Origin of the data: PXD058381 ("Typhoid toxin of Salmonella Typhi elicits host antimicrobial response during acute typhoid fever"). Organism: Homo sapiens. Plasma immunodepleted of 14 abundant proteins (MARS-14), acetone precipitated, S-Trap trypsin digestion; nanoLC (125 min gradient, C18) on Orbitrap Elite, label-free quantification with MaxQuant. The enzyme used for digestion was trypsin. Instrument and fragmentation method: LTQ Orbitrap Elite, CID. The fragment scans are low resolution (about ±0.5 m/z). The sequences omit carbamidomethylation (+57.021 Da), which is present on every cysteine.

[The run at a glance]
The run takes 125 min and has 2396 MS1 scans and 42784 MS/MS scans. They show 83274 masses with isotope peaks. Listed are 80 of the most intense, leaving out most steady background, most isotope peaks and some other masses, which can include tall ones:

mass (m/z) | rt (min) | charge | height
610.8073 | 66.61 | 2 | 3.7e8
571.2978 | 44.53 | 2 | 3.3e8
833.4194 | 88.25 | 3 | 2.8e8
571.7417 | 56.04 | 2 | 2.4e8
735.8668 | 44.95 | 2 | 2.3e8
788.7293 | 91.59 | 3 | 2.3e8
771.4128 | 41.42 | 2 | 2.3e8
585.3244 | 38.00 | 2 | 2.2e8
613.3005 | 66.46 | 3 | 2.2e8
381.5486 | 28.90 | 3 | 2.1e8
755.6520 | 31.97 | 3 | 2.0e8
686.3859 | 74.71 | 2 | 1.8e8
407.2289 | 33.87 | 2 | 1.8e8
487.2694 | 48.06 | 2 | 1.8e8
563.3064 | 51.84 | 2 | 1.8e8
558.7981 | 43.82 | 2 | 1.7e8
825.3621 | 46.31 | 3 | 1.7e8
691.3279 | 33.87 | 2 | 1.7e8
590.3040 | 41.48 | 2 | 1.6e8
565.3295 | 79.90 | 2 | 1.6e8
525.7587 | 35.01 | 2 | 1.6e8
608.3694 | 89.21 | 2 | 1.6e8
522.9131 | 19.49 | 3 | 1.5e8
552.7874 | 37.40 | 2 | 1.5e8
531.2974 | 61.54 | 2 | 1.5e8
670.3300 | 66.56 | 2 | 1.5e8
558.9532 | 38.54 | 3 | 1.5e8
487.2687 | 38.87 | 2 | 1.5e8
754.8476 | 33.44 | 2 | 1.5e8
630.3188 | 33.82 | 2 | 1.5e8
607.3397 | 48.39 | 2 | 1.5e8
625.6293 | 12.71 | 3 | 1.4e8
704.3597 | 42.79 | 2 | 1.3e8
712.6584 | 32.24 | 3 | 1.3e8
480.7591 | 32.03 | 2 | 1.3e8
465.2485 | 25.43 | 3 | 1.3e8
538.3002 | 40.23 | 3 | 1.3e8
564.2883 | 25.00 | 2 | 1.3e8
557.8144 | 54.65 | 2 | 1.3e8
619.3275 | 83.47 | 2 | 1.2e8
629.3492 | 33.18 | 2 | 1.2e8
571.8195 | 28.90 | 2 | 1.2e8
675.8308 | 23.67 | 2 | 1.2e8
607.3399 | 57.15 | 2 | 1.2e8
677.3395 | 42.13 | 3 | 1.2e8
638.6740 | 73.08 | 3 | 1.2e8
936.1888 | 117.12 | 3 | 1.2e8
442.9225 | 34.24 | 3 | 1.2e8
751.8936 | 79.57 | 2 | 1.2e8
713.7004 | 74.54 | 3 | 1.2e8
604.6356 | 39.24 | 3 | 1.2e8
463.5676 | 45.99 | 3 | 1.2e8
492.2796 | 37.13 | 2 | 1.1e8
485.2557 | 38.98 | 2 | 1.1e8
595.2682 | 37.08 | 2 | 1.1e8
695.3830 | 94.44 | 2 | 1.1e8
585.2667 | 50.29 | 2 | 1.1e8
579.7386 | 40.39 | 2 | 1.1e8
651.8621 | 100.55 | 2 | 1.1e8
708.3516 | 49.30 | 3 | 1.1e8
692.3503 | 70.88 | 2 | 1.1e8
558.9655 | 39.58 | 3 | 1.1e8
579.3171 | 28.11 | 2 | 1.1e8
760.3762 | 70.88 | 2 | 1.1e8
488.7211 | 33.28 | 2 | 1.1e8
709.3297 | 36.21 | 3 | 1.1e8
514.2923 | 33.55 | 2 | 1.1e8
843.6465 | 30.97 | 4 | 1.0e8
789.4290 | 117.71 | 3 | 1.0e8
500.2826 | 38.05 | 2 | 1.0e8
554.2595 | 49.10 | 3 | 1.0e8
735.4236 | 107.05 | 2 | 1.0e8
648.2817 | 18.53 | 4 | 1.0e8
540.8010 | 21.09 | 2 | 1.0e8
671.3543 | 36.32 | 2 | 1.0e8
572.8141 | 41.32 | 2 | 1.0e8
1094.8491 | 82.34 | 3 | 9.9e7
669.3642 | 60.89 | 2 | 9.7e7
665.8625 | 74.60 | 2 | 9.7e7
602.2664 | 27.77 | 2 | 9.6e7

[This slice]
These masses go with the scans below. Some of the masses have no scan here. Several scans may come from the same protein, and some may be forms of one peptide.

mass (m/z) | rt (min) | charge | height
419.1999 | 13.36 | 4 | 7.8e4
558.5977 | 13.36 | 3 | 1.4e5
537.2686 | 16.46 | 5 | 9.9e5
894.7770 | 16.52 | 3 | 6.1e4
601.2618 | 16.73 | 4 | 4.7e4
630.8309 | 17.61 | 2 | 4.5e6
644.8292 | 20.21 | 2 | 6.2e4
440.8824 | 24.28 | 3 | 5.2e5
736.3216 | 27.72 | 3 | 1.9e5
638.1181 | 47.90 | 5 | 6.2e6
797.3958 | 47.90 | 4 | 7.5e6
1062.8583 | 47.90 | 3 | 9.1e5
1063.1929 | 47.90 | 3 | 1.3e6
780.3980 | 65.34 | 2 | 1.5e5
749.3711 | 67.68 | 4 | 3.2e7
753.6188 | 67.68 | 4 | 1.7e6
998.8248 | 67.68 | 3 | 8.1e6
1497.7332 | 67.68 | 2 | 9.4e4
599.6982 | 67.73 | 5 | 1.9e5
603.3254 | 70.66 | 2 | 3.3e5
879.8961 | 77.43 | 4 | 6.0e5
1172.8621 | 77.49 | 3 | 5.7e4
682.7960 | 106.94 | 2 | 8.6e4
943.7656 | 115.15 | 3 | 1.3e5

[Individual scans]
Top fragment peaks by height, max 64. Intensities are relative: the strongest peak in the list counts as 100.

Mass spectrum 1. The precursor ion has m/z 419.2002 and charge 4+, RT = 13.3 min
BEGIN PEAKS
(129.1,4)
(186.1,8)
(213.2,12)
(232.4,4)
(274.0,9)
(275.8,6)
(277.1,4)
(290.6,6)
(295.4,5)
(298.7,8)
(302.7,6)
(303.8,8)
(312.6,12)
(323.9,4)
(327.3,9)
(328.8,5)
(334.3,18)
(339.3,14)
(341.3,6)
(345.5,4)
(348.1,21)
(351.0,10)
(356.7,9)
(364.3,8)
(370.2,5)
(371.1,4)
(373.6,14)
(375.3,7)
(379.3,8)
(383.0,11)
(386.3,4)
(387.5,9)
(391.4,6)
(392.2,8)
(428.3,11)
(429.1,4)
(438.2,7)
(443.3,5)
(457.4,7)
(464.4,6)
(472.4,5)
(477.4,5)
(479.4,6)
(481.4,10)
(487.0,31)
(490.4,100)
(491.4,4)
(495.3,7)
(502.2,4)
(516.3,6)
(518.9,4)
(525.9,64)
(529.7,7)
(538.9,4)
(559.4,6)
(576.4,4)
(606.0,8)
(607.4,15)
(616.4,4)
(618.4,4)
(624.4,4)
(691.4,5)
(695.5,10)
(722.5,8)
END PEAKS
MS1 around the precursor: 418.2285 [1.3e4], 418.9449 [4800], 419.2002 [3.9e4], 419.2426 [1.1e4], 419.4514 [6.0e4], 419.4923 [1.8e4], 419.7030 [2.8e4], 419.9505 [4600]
Matches:
* SKFTCACPDQFKGK [confident, 99%]
Source protein: Factor VII-activating protease (HABP2, Q14520)
Peak labels:
y8 2+: 490.4
y9 2+: 525.9
y12 3+: 487.0
y5: 607.4
b7 2+: 428.3
b6: 695.5
y9 3+: 351.0
y8 3+: 327.3
y7 3+: 274.0
y6: 722.5
y10 2+: 606.0
b4: 464.4
y4: 479.4
b5: 624.4

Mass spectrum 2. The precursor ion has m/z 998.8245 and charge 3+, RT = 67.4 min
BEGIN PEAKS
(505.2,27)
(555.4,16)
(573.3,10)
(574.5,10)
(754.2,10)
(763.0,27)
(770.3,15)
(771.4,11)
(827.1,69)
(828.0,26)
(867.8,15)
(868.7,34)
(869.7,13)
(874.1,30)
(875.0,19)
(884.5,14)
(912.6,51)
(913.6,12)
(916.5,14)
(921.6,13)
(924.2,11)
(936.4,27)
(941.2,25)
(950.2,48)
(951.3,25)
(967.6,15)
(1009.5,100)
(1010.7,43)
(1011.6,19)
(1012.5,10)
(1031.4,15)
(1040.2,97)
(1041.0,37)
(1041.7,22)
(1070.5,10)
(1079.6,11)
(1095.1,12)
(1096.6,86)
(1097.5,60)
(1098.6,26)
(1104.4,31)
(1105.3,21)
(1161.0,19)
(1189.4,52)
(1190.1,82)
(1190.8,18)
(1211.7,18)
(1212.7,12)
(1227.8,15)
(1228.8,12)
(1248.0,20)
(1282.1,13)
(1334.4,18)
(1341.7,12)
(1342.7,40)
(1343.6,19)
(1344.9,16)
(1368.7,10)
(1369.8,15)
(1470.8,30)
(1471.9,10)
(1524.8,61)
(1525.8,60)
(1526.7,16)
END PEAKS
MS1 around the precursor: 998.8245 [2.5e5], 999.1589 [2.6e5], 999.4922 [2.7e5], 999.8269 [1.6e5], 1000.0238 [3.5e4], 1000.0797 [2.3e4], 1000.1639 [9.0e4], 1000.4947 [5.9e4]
Matches:
* GMADQDGLKPTIDKPSEDSPPLEMLGPR [confident, 99%]
Source protein: Inter-alpha-trypsin inhibitor heavy chain H1 (ITIH1, P19827)
Peak labels:
y9: 1009.5
y19 2+: 1040.2
y10: 1096.6
y15 2+: 827.1
y14: 1524.8
y10 iso1: 1097.5
y14 iso1: 1525.8
y22 2+: 1189.4
y8: 912.6
b18 2+: 950.2
y9 iso1: 1010.7
b13: 1342.7
y20 2+: 1104.4
y24 3+: 874.1
b14: 1470.8
y26 3+: 936.4
y14 2+: 763.0
b13 iso1: 1343.6
y11: 1211.7
y5-H2O: 555.4
b8-H2O: 770.3
b12: 1227.8
y16 2+: 884.5
b9: 916.5
y8 iso1: 913.6
y11 iso1: 1212.7
y20-H2O 2+: 1095.1
b12 iso1: 1228.8
y10-NH3: 1079.6
y5: 573.3
b14 iso1: 1471.9

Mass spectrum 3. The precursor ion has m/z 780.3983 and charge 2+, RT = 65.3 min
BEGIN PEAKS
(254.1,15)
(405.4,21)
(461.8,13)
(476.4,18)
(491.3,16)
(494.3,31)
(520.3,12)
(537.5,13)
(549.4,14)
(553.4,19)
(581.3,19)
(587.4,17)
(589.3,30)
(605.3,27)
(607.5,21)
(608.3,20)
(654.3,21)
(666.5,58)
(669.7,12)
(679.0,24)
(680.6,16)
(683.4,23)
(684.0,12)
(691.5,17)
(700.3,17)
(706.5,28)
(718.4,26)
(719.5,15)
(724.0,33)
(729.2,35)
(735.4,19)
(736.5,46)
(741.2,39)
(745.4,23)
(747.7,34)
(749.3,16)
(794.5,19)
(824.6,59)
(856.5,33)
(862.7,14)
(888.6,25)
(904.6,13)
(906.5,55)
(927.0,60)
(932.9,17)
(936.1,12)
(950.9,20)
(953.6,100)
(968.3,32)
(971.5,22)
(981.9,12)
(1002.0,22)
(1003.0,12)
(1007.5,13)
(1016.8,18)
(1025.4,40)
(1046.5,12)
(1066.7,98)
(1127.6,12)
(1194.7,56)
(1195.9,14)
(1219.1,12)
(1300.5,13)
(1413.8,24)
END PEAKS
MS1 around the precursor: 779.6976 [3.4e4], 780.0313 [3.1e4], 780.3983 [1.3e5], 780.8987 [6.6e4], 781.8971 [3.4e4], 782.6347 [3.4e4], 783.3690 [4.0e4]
Matches:
* LN(deam)HQLEGLTFQMK [probable, 90%]
* LNHQ(deam)LEGLTFQMK [unlikely, 5%]
Source protein: Apolipoprotein A-IV (APOA4, P06727)
Peak labels (first sequence):
y8: 953.6
y9: 1066.7
y7: 824.6
y11 2+: 666.5
y10: 1194.7
b8: 906.5
b6: 736.5
y12 2+: 724.0
b4: 494.3
b5-H2O: 589.3
b6-H2O: 718.4
b8-H2O: 888.6
b12: 1413.8
y5: 654.3
b5: 607.5
y4: 553.4
b4-H2O: 476.4
y10 iso1: 1195.9
b9: 1007.5

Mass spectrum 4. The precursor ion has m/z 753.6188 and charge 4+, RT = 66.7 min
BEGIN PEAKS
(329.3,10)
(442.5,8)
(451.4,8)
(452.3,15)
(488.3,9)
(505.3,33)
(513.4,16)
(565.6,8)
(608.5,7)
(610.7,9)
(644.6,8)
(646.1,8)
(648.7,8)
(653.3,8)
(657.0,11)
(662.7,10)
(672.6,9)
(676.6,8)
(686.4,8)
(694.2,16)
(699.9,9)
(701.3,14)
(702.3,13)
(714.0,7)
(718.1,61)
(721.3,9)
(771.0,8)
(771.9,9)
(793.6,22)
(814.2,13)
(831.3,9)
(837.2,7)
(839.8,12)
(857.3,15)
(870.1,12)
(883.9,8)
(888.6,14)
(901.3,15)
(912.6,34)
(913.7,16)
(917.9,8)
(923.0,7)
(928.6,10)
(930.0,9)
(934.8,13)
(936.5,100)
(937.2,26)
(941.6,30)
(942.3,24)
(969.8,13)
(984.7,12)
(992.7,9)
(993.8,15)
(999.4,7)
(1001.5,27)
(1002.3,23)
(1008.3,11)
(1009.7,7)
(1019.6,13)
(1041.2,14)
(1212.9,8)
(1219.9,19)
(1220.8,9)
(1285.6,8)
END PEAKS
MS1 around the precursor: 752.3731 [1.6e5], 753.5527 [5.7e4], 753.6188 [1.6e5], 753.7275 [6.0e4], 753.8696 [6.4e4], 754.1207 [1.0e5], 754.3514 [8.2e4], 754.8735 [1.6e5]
Matches:
* GM(ox)ADQDGLKPTIDKPSEDSPPLEMLGPR with an M+1 precursor [possible, 45%]
* none of these [possible, 55%]
Source protein: Inter-alpha-trypsin inhibitor heavy chain H1 (ITIH1, P19827), if the peptide is right
Peak labels:
y26 3+: 936.5
y8: 912.6
y9 2+: 505.3
b19 2+ or a10: 1001.5
b23 2+: 1219.9
y8 iso1: 913.7
b24 3+: 857.3
b20-H2O 2+: 1041.2
y3: 329.3
y4: 442.5
b11 2+: 565.6
y9: 1009.7

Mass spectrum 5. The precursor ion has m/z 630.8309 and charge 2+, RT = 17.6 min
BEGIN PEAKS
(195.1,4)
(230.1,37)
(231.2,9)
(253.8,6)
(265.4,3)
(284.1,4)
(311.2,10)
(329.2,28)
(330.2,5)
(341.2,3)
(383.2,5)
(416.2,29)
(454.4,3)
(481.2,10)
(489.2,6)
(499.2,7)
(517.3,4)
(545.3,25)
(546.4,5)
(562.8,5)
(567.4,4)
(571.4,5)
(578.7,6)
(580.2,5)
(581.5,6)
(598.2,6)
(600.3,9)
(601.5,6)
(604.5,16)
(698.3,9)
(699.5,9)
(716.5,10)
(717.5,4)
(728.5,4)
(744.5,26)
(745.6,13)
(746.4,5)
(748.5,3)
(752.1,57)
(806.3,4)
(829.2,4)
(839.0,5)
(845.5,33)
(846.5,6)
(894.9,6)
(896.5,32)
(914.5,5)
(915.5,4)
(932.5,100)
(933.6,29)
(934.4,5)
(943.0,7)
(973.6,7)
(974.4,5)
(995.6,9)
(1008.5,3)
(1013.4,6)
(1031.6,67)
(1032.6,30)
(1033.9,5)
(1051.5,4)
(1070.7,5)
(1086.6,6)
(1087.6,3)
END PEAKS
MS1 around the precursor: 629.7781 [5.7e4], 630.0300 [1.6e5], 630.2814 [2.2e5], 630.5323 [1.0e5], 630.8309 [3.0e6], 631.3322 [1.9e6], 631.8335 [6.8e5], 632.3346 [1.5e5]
Matches:
* TQVSTQAEQLR [confident, 99%]
Source protein: Apolipoprotein A-IV (APOA4, P06727)
Peak labels:
y8: 932.5
y9: 1031.6
b2: 230.1
y7: 845.5
y9 iso1: 1032.6
y8 iso1: 933.6
b4 or y3: 416.2
b3: 329.2
y6: 744.5
y4: 545.3
y6 iso1: 745.6
b3-H2O: 311.2
b7: 716.5
b7-H2O: 698.3
b9: 973.6
b5-H2O: 499.2
y7 iso1: 846.5
b10: 1086.6
y4 iso1: 546.4
y8-H2O: 914.5
b5: 517.3
b7 iso1: 717.5
b10 iso1: 1087.6

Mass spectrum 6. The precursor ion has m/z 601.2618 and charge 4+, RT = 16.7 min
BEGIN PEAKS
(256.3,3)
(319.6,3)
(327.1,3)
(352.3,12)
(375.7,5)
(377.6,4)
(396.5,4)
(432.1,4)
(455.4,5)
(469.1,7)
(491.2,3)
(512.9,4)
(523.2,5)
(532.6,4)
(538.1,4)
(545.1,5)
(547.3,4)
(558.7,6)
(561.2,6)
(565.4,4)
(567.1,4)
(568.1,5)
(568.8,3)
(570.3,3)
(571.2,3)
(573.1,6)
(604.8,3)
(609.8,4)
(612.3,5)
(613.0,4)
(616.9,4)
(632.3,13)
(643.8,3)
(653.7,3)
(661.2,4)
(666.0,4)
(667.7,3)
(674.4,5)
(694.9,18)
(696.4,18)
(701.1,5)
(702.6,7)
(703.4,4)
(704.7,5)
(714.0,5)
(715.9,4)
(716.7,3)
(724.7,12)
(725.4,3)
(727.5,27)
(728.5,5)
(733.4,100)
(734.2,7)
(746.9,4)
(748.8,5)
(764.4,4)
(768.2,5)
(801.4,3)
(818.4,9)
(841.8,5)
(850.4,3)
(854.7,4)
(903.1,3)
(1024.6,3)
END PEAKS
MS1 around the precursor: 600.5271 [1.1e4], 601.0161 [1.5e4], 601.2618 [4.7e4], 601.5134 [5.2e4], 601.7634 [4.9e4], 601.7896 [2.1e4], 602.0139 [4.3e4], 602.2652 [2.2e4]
Matches:
* GM(ox)DSCKGDSGGAFAVQDPN(deam)DKTK [probable, 95%]
Source protein: Complement C1s subcomponent (C1S, P09871)
Peak labels:
y21 3+: 733.4
y21-H2O 3+: 727.5
y13 2+: 696.4
y11 2+: 632.3
y14 2+: 724.7
y6 2+: 352.3
y7: 818.4
b5: 567.1
y4: 491.2

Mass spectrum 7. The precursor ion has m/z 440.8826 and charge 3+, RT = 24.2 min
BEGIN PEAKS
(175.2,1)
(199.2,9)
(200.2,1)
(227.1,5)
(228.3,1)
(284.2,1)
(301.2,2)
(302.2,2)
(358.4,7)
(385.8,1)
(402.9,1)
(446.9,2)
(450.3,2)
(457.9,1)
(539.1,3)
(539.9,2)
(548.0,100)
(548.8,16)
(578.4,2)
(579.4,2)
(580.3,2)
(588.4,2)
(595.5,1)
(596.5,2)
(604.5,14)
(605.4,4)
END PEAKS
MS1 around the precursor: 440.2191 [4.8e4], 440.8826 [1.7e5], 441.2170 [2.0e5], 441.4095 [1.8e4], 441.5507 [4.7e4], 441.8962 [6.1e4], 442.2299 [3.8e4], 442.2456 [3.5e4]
Matches: none found

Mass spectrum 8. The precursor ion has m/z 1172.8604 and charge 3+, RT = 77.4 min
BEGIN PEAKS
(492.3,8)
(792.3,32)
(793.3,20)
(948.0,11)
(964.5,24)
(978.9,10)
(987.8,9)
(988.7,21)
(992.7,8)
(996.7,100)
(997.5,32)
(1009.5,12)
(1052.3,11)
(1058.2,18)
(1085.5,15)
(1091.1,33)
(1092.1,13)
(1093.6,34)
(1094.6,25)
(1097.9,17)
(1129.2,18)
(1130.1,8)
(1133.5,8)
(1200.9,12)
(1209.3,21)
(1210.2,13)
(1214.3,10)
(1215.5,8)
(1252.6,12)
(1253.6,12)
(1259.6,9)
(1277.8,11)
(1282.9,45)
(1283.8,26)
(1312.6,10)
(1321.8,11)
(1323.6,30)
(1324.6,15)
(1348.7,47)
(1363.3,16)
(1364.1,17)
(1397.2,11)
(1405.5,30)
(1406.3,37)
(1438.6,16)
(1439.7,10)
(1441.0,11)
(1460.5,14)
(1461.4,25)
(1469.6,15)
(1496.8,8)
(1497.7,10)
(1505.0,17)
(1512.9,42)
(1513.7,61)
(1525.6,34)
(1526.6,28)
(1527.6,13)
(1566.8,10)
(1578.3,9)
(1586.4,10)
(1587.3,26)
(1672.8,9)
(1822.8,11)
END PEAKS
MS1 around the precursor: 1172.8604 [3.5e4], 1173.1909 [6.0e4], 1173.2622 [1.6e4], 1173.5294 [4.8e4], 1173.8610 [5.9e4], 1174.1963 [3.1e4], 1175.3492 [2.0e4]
Matches:
* MDVFSQNMFCAGHPSLKQDACQGDSGGVFAVR [confident, 99%]
Source protein: Complement C1r subcomponent (C1R, P00736)
Peak labels:
y19 2+: 996.7
y24 2+: 1282.9
y28 2+: 1512.9
b25 2+: 1406.3
b13: 1525.6
y21 2+: 1093.6
y30 3+: 1091.1
y8: 792.3
y13: 1323.6
y26 2+: 1405.5
b13 iso1: 1526.6
y10: 964.5
y23 2+: 1209.3
y8 iso1: 793.3
b29 3+ or y29 3+: 1058.2
y22 2+: 1129.2
b19 2+: 1097.9
b24 2+: 1363.3
y14: 1438.6
y13 iso1: 1324.6
y27 2+: 1469.6
y12: 1252.6
y12 iso1: 1253.6
y18 2+: 948.0
b16: 1822.8
y29 2+: 1586.4
y14 iso1: 1439.7
y15: 1566.8
y4: 492.3

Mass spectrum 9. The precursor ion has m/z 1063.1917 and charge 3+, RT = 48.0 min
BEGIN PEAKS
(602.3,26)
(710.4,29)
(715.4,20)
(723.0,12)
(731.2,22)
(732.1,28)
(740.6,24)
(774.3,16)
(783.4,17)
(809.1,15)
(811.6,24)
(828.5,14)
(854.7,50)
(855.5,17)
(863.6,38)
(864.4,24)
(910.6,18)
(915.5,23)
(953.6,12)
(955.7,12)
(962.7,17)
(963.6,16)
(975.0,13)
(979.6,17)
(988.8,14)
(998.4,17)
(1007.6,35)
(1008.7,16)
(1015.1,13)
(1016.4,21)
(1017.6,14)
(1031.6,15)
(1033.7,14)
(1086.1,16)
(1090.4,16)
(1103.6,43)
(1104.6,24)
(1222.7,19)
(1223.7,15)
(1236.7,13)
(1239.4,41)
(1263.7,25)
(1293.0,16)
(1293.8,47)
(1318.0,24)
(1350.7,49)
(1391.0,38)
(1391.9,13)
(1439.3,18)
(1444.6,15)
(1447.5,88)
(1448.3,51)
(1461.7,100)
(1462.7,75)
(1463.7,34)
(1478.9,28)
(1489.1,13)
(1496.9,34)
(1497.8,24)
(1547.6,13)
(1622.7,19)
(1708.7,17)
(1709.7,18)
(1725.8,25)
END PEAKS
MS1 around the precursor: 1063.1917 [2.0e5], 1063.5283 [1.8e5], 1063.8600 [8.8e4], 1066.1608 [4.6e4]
Matches:
* GHVLFRPTVSQQQSCPTCSTSLLNGHFK with an M+1 precursor [probable, 90%]
Source protein: Inter-alpha-trypsin inhibitor heavy chain H1 (ITIH1, P19827)
Peak labels:
y13: 1461.7
y25 2+ or b26 2+: 1447.5
y13 iso1: 1462.7
y15 2+ or b15-H2O 2+: 854.7
b12: 1350.7
y10: 1103.6
y22 2+: 1239.4
y24 2+: 1391.0
b15 2+: 863.6
b9: 1007.6
y26 2+: 1496.9
b6: 710.4
b13: 1478.9
y5: 602.3
b15: 1725.8
y11: 1263.7
y14 2+: 811.6
y10 iso1: 1104.6
y8: 915.5
y6: 715.4
b11: 1222.7
y15 iso1: 1709.7
y15: 1708.7
b14 2+: 783.4
b17 2+: 962.7
y19 2+: 1090.4
b9 iso1: 1008.7
b19 2+: 1086.1
b23 2+: 1293.0
b11 iso1: 1223.7
y7: 828.5
b18-H2O 2+: 1033.7
b22 2+: 1236.7
b17-H2O 2+: 953.6

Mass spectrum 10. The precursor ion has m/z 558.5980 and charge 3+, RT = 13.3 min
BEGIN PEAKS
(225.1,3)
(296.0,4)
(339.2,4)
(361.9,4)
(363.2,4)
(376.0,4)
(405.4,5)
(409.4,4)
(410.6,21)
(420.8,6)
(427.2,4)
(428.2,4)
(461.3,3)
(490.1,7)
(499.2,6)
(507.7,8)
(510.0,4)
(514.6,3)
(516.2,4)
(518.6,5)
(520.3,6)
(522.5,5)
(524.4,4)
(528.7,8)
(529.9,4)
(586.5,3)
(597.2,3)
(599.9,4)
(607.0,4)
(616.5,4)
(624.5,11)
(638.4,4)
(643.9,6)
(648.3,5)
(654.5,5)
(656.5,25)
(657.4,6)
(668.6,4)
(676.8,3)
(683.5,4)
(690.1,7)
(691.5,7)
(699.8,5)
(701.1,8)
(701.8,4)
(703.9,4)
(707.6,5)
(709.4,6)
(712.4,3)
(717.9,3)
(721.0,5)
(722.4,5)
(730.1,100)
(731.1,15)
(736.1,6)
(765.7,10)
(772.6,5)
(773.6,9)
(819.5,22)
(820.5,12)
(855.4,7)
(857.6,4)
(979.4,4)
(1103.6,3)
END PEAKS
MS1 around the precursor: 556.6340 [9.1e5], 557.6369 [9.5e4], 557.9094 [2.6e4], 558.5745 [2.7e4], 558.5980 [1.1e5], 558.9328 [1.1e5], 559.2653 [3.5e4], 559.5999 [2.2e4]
Matches:
* SKFTCACPDQFKGK [confident, 99%]
Source protein: Factor VII-activating protease (HABP2, Q14520)
Peak labels:
y12 2+: 730.1
y11 2+: 656.5
y7: 819.5
y7 2+: 410.6
y7 iso1: 820.5
b5: 624.5
b7: 855.4
y6: 722.4
y8: 979.4
b3: 363.2

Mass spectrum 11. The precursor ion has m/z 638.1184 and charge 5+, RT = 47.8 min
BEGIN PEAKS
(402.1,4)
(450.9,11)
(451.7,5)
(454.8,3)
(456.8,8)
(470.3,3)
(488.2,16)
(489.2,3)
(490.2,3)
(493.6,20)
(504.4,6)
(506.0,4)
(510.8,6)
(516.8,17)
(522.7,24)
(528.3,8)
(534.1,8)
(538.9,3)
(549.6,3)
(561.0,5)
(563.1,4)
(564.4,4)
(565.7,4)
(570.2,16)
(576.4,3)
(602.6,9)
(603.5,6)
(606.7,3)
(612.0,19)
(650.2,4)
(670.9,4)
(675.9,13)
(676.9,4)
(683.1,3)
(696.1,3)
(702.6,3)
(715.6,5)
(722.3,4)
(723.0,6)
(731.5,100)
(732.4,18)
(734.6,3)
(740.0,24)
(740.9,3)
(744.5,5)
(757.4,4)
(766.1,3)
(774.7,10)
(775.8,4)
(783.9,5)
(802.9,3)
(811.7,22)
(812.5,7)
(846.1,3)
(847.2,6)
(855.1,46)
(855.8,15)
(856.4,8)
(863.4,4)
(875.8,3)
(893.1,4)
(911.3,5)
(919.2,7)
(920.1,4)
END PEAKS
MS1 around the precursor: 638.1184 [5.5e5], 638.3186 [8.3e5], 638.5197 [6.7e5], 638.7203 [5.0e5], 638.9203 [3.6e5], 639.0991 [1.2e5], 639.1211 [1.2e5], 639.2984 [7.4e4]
Matches:
* GHVLFRPTVSQQQSCPTCSTSLLNGHFK [probable, 90%]
Source protein: Inter-alpha-trypsin inhibitor heavy chain H1 (ITIH1, P19827)
Peak labels:
y13 2+: 731.5
y15 2+: 855.1
b14 3+: 522.7
b13 2+: 740.0
y14 2+: 811.7
b11 2+: 612.0
y4: 488.2
b12 2+: 675.9
b14-H2O 2+: 774.7
y4 iso1: 489.2

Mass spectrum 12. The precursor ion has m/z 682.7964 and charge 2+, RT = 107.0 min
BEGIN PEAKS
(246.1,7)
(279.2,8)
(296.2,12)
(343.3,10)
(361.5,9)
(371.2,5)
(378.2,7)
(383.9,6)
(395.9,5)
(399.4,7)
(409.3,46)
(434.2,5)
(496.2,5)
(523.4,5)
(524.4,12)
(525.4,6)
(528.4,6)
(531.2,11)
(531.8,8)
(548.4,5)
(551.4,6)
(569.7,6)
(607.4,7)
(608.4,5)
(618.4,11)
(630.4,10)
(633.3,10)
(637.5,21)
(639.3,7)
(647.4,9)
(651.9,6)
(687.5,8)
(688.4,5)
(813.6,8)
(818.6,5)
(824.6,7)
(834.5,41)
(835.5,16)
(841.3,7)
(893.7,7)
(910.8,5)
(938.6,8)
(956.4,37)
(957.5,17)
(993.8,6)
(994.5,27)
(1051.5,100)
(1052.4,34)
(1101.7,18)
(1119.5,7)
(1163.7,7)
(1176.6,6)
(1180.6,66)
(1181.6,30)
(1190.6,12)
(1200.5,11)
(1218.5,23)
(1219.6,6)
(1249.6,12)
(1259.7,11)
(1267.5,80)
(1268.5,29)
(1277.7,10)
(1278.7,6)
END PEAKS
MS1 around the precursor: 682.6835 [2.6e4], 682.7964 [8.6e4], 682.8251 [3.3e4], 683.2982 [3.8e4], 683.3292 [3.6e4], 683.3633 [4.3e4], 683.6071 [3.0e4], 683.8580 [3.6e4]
Matches:
* PSEGCFYDYVK [confident, 99%]
Source protein: Complement C1r subcomponent (C1R, P00736)
Peak labels:
y8: 1051.5
y10: 1267.5
y9: 1180.6
y3: 409.3
y6: 834.5
b8: 956.4
y8 iso1: 1052.4
y9 iso1: 1181.6
y10 iso1: 1268.5
y7: 994.5
b10: 1218.5
b8 iso1: 957.5
y6 iso1: 835.5
y10-H2O: 1249.6
y4: 524.4
b3-H2O: 296.2
b5: 531.2
b10-H2O: 1200.5
a4: 343.3
y5: 687.5
y2: 246.1
b9: 1119.5
b7: 841.3
b10 iso1: 1219.6
y4 iso1: 525.4
b4: 371.2

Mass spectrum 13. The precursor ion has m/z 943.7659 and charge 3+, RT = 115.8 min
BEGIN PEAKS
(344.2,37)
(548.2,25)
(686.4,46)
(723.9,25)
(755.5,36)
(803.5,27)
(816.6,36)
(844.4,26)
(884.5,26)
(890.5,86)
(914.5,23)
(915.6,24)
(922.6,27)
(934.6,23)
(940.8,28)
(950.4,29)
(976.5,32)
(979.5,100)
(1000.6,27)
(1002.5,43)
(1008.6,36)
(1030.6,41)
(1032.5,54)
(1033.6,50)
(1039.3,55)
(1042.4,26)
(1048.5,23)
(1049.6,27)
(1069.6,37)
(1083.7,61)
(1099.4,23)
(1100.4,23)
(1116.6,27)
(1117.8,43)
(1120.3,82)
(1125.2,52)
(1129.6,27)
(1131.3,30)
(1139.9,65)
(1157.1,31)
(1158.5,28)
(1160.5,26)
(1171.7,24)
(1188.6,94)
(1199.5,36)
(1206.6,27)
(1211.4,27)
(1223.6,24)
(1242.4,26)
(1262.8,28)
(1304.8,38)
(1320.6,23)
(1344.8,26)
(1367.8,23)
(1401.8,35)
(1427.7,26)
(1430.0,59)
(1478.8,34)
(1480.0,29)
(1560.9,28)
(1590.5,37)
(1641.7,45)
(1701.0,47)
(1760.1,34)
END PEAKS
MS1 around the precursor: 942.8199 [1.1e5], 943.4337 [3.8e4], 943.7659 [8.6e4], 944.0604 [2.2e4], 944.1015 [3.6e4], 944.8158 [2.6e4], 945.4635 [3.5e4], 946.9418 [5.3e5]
Matches: unassigned

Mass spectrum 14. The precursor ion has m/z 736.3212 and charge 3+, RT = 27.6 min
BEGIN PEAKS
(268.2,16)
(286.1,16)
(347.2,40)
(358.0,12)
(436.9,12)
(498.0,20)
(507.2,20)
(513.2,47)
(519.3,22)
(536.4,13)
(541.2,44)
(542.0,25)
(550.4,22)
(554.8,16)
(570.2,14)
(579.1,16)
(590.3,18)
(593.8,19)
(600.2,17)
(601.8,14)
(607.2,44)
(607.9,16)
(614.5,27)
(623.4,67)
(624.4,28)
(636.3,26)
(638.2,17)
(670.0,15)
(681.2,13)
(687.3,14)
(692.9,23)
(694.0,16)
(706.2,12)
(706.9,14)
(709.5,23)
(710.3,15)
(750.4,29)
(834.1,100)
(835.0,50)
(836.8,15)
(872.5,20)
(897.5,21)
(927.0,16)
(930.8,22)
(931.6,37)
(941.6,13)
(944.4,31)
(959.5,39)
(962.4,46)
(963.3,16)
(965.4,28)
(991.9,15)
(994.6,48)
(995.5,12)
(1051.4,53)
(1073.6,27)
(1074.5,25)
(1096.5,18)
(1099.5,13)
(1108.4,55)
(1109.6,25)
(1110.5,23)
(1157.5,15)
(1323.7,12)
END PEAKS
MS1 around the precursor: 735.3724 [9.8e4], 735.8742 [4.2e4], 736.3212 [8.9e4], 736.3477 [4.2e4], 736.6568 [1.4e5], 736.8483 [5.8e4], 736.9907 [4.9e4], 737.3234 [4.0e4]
Matches:
* (fo)-TCNHPVPQHGGPFCAGDATR [probable, 85%]
* none of these [unlikely, 15%]
Source protein: Properdin (CFP, P27918)
Peak labels:
y16 2+: 834.1
y12 2+: 623.4
y11: 1108.4
y10: 1051.4
y9: 994.6
b8: 962.4
b11 2+: 607.2
b4: 541.2
y3: 347.2
y18 2+: 959.5
b8-H2O: 944.4
y7: 750.4
y12-H2O 2+: 614.5
y11 iso1: 1109.6
b17 2+: 930.8
y5: 519.3
y8: 897.5
y6: 590.3
b5: 638.2
y11 2+: 554.8
b8 iso1: 963.3
y13 2+: 687.3
b9: 1099.5
y9 iso1: 995.5

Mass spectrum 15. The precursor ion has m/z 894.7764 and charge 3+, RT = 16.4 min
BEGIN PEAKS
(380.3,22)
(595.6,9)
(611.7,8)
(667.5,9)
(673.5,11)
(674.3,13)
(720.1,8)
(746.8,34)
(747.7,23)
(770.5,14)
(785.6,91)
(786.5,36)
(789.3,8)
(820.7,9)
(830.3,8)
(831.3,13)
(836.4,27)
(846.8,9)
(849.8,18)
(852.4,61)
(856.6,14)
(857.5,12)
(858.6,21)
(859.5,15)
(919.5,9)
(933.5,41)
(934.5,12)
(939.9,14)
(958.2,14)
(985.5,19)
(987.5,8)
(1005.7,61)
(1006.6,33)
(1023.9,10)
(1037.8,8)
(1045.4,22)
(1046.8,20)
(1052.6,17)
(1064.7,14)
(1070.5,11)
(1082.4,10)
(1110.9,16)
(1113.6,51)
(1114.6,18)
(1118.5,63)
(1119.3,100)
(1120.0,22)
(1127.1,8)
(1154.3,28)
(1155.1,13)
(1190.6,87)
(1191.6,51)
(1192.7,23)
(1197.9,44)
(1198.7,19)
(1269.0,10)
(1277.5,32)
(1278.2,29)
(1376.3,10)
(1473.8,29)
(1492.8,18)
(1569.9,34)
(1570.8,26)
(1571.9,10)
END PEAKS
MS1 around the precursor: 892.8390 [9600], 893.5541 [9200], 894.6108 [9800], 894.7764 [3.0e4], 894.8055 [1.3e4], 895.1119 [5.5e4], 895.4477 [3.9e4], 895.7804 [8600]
Matches:
* KCSAPEPSQKPPGKPCPGLAYEQR [confident, 99%]
Source protein: Properdin (CFP, P27918)
Peak labels:
y14 2+: 785.6
y10: 1190.6
y20 2+: 1118.5
y18 2+: 1005.7
y23 3+: 852.4
b10: 1113.6
y10 iso1: 1191.6
y22 2+: 1197.9
y8: 933.5
y14: 1569.9
y23 2+: 1277.5
y21 2+: 1154.3
y7: 836.4
y14 iso1: 1570.8
b9: 985.5
y15 2+: 849.8
b10 iso1: 1114.6
b14: 1492.8
b7: 770.5
y8 iso1: 934.5
y19 2+: 1070.5

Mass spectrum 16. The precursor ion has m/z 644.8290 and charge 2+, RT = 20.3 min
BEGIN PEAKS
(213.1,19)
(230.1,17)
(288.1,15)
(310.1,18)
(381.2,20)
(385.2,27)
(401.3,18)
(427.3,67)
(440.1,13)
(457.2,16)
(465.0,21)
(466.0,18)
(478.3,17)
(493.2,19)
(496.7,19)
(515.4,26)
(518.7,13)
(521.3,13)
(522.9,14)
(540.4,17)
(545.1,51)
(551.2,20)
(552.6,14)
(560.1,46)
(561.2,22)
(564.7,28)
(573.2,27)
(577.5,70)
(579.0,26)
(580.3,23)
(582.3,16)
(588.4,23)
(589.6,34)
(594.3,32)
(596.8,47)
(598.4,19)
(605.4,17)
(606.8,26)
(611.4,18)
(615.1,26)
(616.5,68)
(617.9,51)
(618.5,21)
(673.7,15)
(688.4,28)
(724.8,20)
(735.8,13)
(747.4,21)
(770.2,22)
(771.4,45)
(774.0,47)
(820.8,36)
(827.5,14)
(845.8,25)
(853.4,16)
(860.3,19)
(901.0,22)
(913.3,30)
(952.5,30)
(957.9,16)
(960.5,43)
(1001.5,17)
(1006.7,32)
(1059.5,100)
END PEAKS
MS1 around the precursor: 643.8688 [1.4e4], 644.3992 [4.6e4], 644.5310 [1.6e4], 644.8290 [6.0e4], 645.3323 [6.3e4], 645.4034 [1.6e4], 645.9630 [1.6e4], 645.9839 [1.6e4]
Relative to scan 5, the neutral mass is about 28.00 Da heavier. Shared peaks include that scan's b2. Moved by the same mass: that scan's b9 to 1001.5, y8 to 960.5, y9 to 1059.5.
Matches:
* TQVS(fo)TQAEQLR [probable, 85%]
* none of these [unlikely, 15%]
Source protein: Apolipoprotein A-IV (APOA4, P06727)
Peak labels:
y9: 1059.5
y5: 616.5
b4-NH3: 427.3
y4 or b5: 545.1
y8: 960.5
y10 2+: 594.3
b2-NH3: 213.1
b9: 1001.5
b2: 230.1
y2: 288.1

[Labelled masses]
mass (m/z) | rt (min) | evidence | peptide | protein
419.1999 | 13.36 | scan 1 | SKFTCACPDQFKGK | HABP2
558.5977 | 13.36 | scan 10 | SKFTCACPDQFKGK | HABP2
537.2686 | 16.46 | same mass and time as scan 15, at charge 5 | KCSAPEPSQKPPGKPCPGLAYEQR | CFP
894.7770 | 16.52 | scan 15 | KCSAPEPSQKPPGKPCPGLAYEQR | CFP
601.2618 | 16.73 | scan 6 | GM(ox)DSCKGDSGGAFAVQDPN(deam)DKTK | C1S
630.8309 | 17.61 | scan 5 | TQVSTQAEQLR | APOA4
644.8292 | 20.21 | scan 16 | TQVS(fo)TQAEQLR | APOA4
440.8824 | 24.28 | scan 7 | unknown | -
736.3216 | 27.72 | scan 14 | (fo)-TCNHPVPQHGGPFCAGDATR | CFP
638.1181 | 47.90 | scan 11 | GHVLFRPTVSQQQSCPTCSTSLLNGHFK | ITIH1
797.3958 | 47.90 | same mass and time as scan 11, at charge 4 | GHVLFRPTVSQQQSCPTCSTSLLNGHFK | ITIH1
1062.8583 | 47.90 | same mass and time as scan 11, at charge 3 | GHVLFRPTVSQQQSCPTCSTSLLNGHFK | ITIH1
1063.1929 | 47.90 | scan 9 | GHVLFRPTVSQQQSCPTCSTSLLNGHFK with an M+1 precursor | ITIH1
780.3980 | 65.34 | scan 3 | LN(deam)HQLEGLTFQMK (site uncertain) | APOA4
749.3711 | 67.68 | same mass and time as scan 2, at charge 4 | GMADQDGLKPTIDKPSEDSPPLEMLGPR | ITIH1
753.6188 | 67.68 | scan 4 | GM(ox)ADQDGLKPTIDKPSEDSPPLEMLGPR with an M+1 precursor (only a guess) | ITIH1, if the peptide is right
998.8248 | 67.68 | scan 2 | GMADQDGLKPTIDKPSEDSPPLEMLGPR | ITIH1
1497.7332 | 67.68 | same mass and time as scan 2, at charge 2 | GMADQDGLKPTIDKPSEDSPPLEMLGPR | ITIH1
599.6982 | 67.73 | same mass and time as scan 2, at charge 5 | GMADQDGLKPTIDKPSEDSPPLEMLGPR | ITIH1
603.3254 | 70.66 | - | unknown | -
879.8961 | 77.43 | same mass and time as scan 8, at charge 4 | MDVFSQNMFCAGHPSLKQDACQGDSGGVFAVR | C1R
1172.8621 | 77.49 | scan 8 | MDVFSQNMFCAGHPSLKQDACQGDSGGVFAVR | C1R
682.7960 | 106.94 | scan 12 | PSEGCFYDYVK | C1R
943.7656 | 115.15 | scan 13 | unknown | -

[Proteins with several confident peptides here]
- Scans 2, 9 and 11: 2 peptides of Inter-alpha-trypsin inhibitor heavy chain H1 (ITIH1, P19827). These scans cover residues 230-257 and 613-640 of its 911 residues. Scan 4 may belong here too.
- Scans 3, 5 and 16: 2 peptides of Apolipoprotein A-IV (APOA4, P06727). These scans cover residues 144-154 and 234-246 of its 396 residues.
- Scans 8 and 12: 2 peptides of Complement C1r subcomponent (C1R, P00736). These scans cover residues 67-77 and 630-661 of its 705 residues.
- Scans 14 and 15: 2 peptides of Properdin (CFP, P27918). These scans cover residues 223-246 and 283-302 of its 469 residues.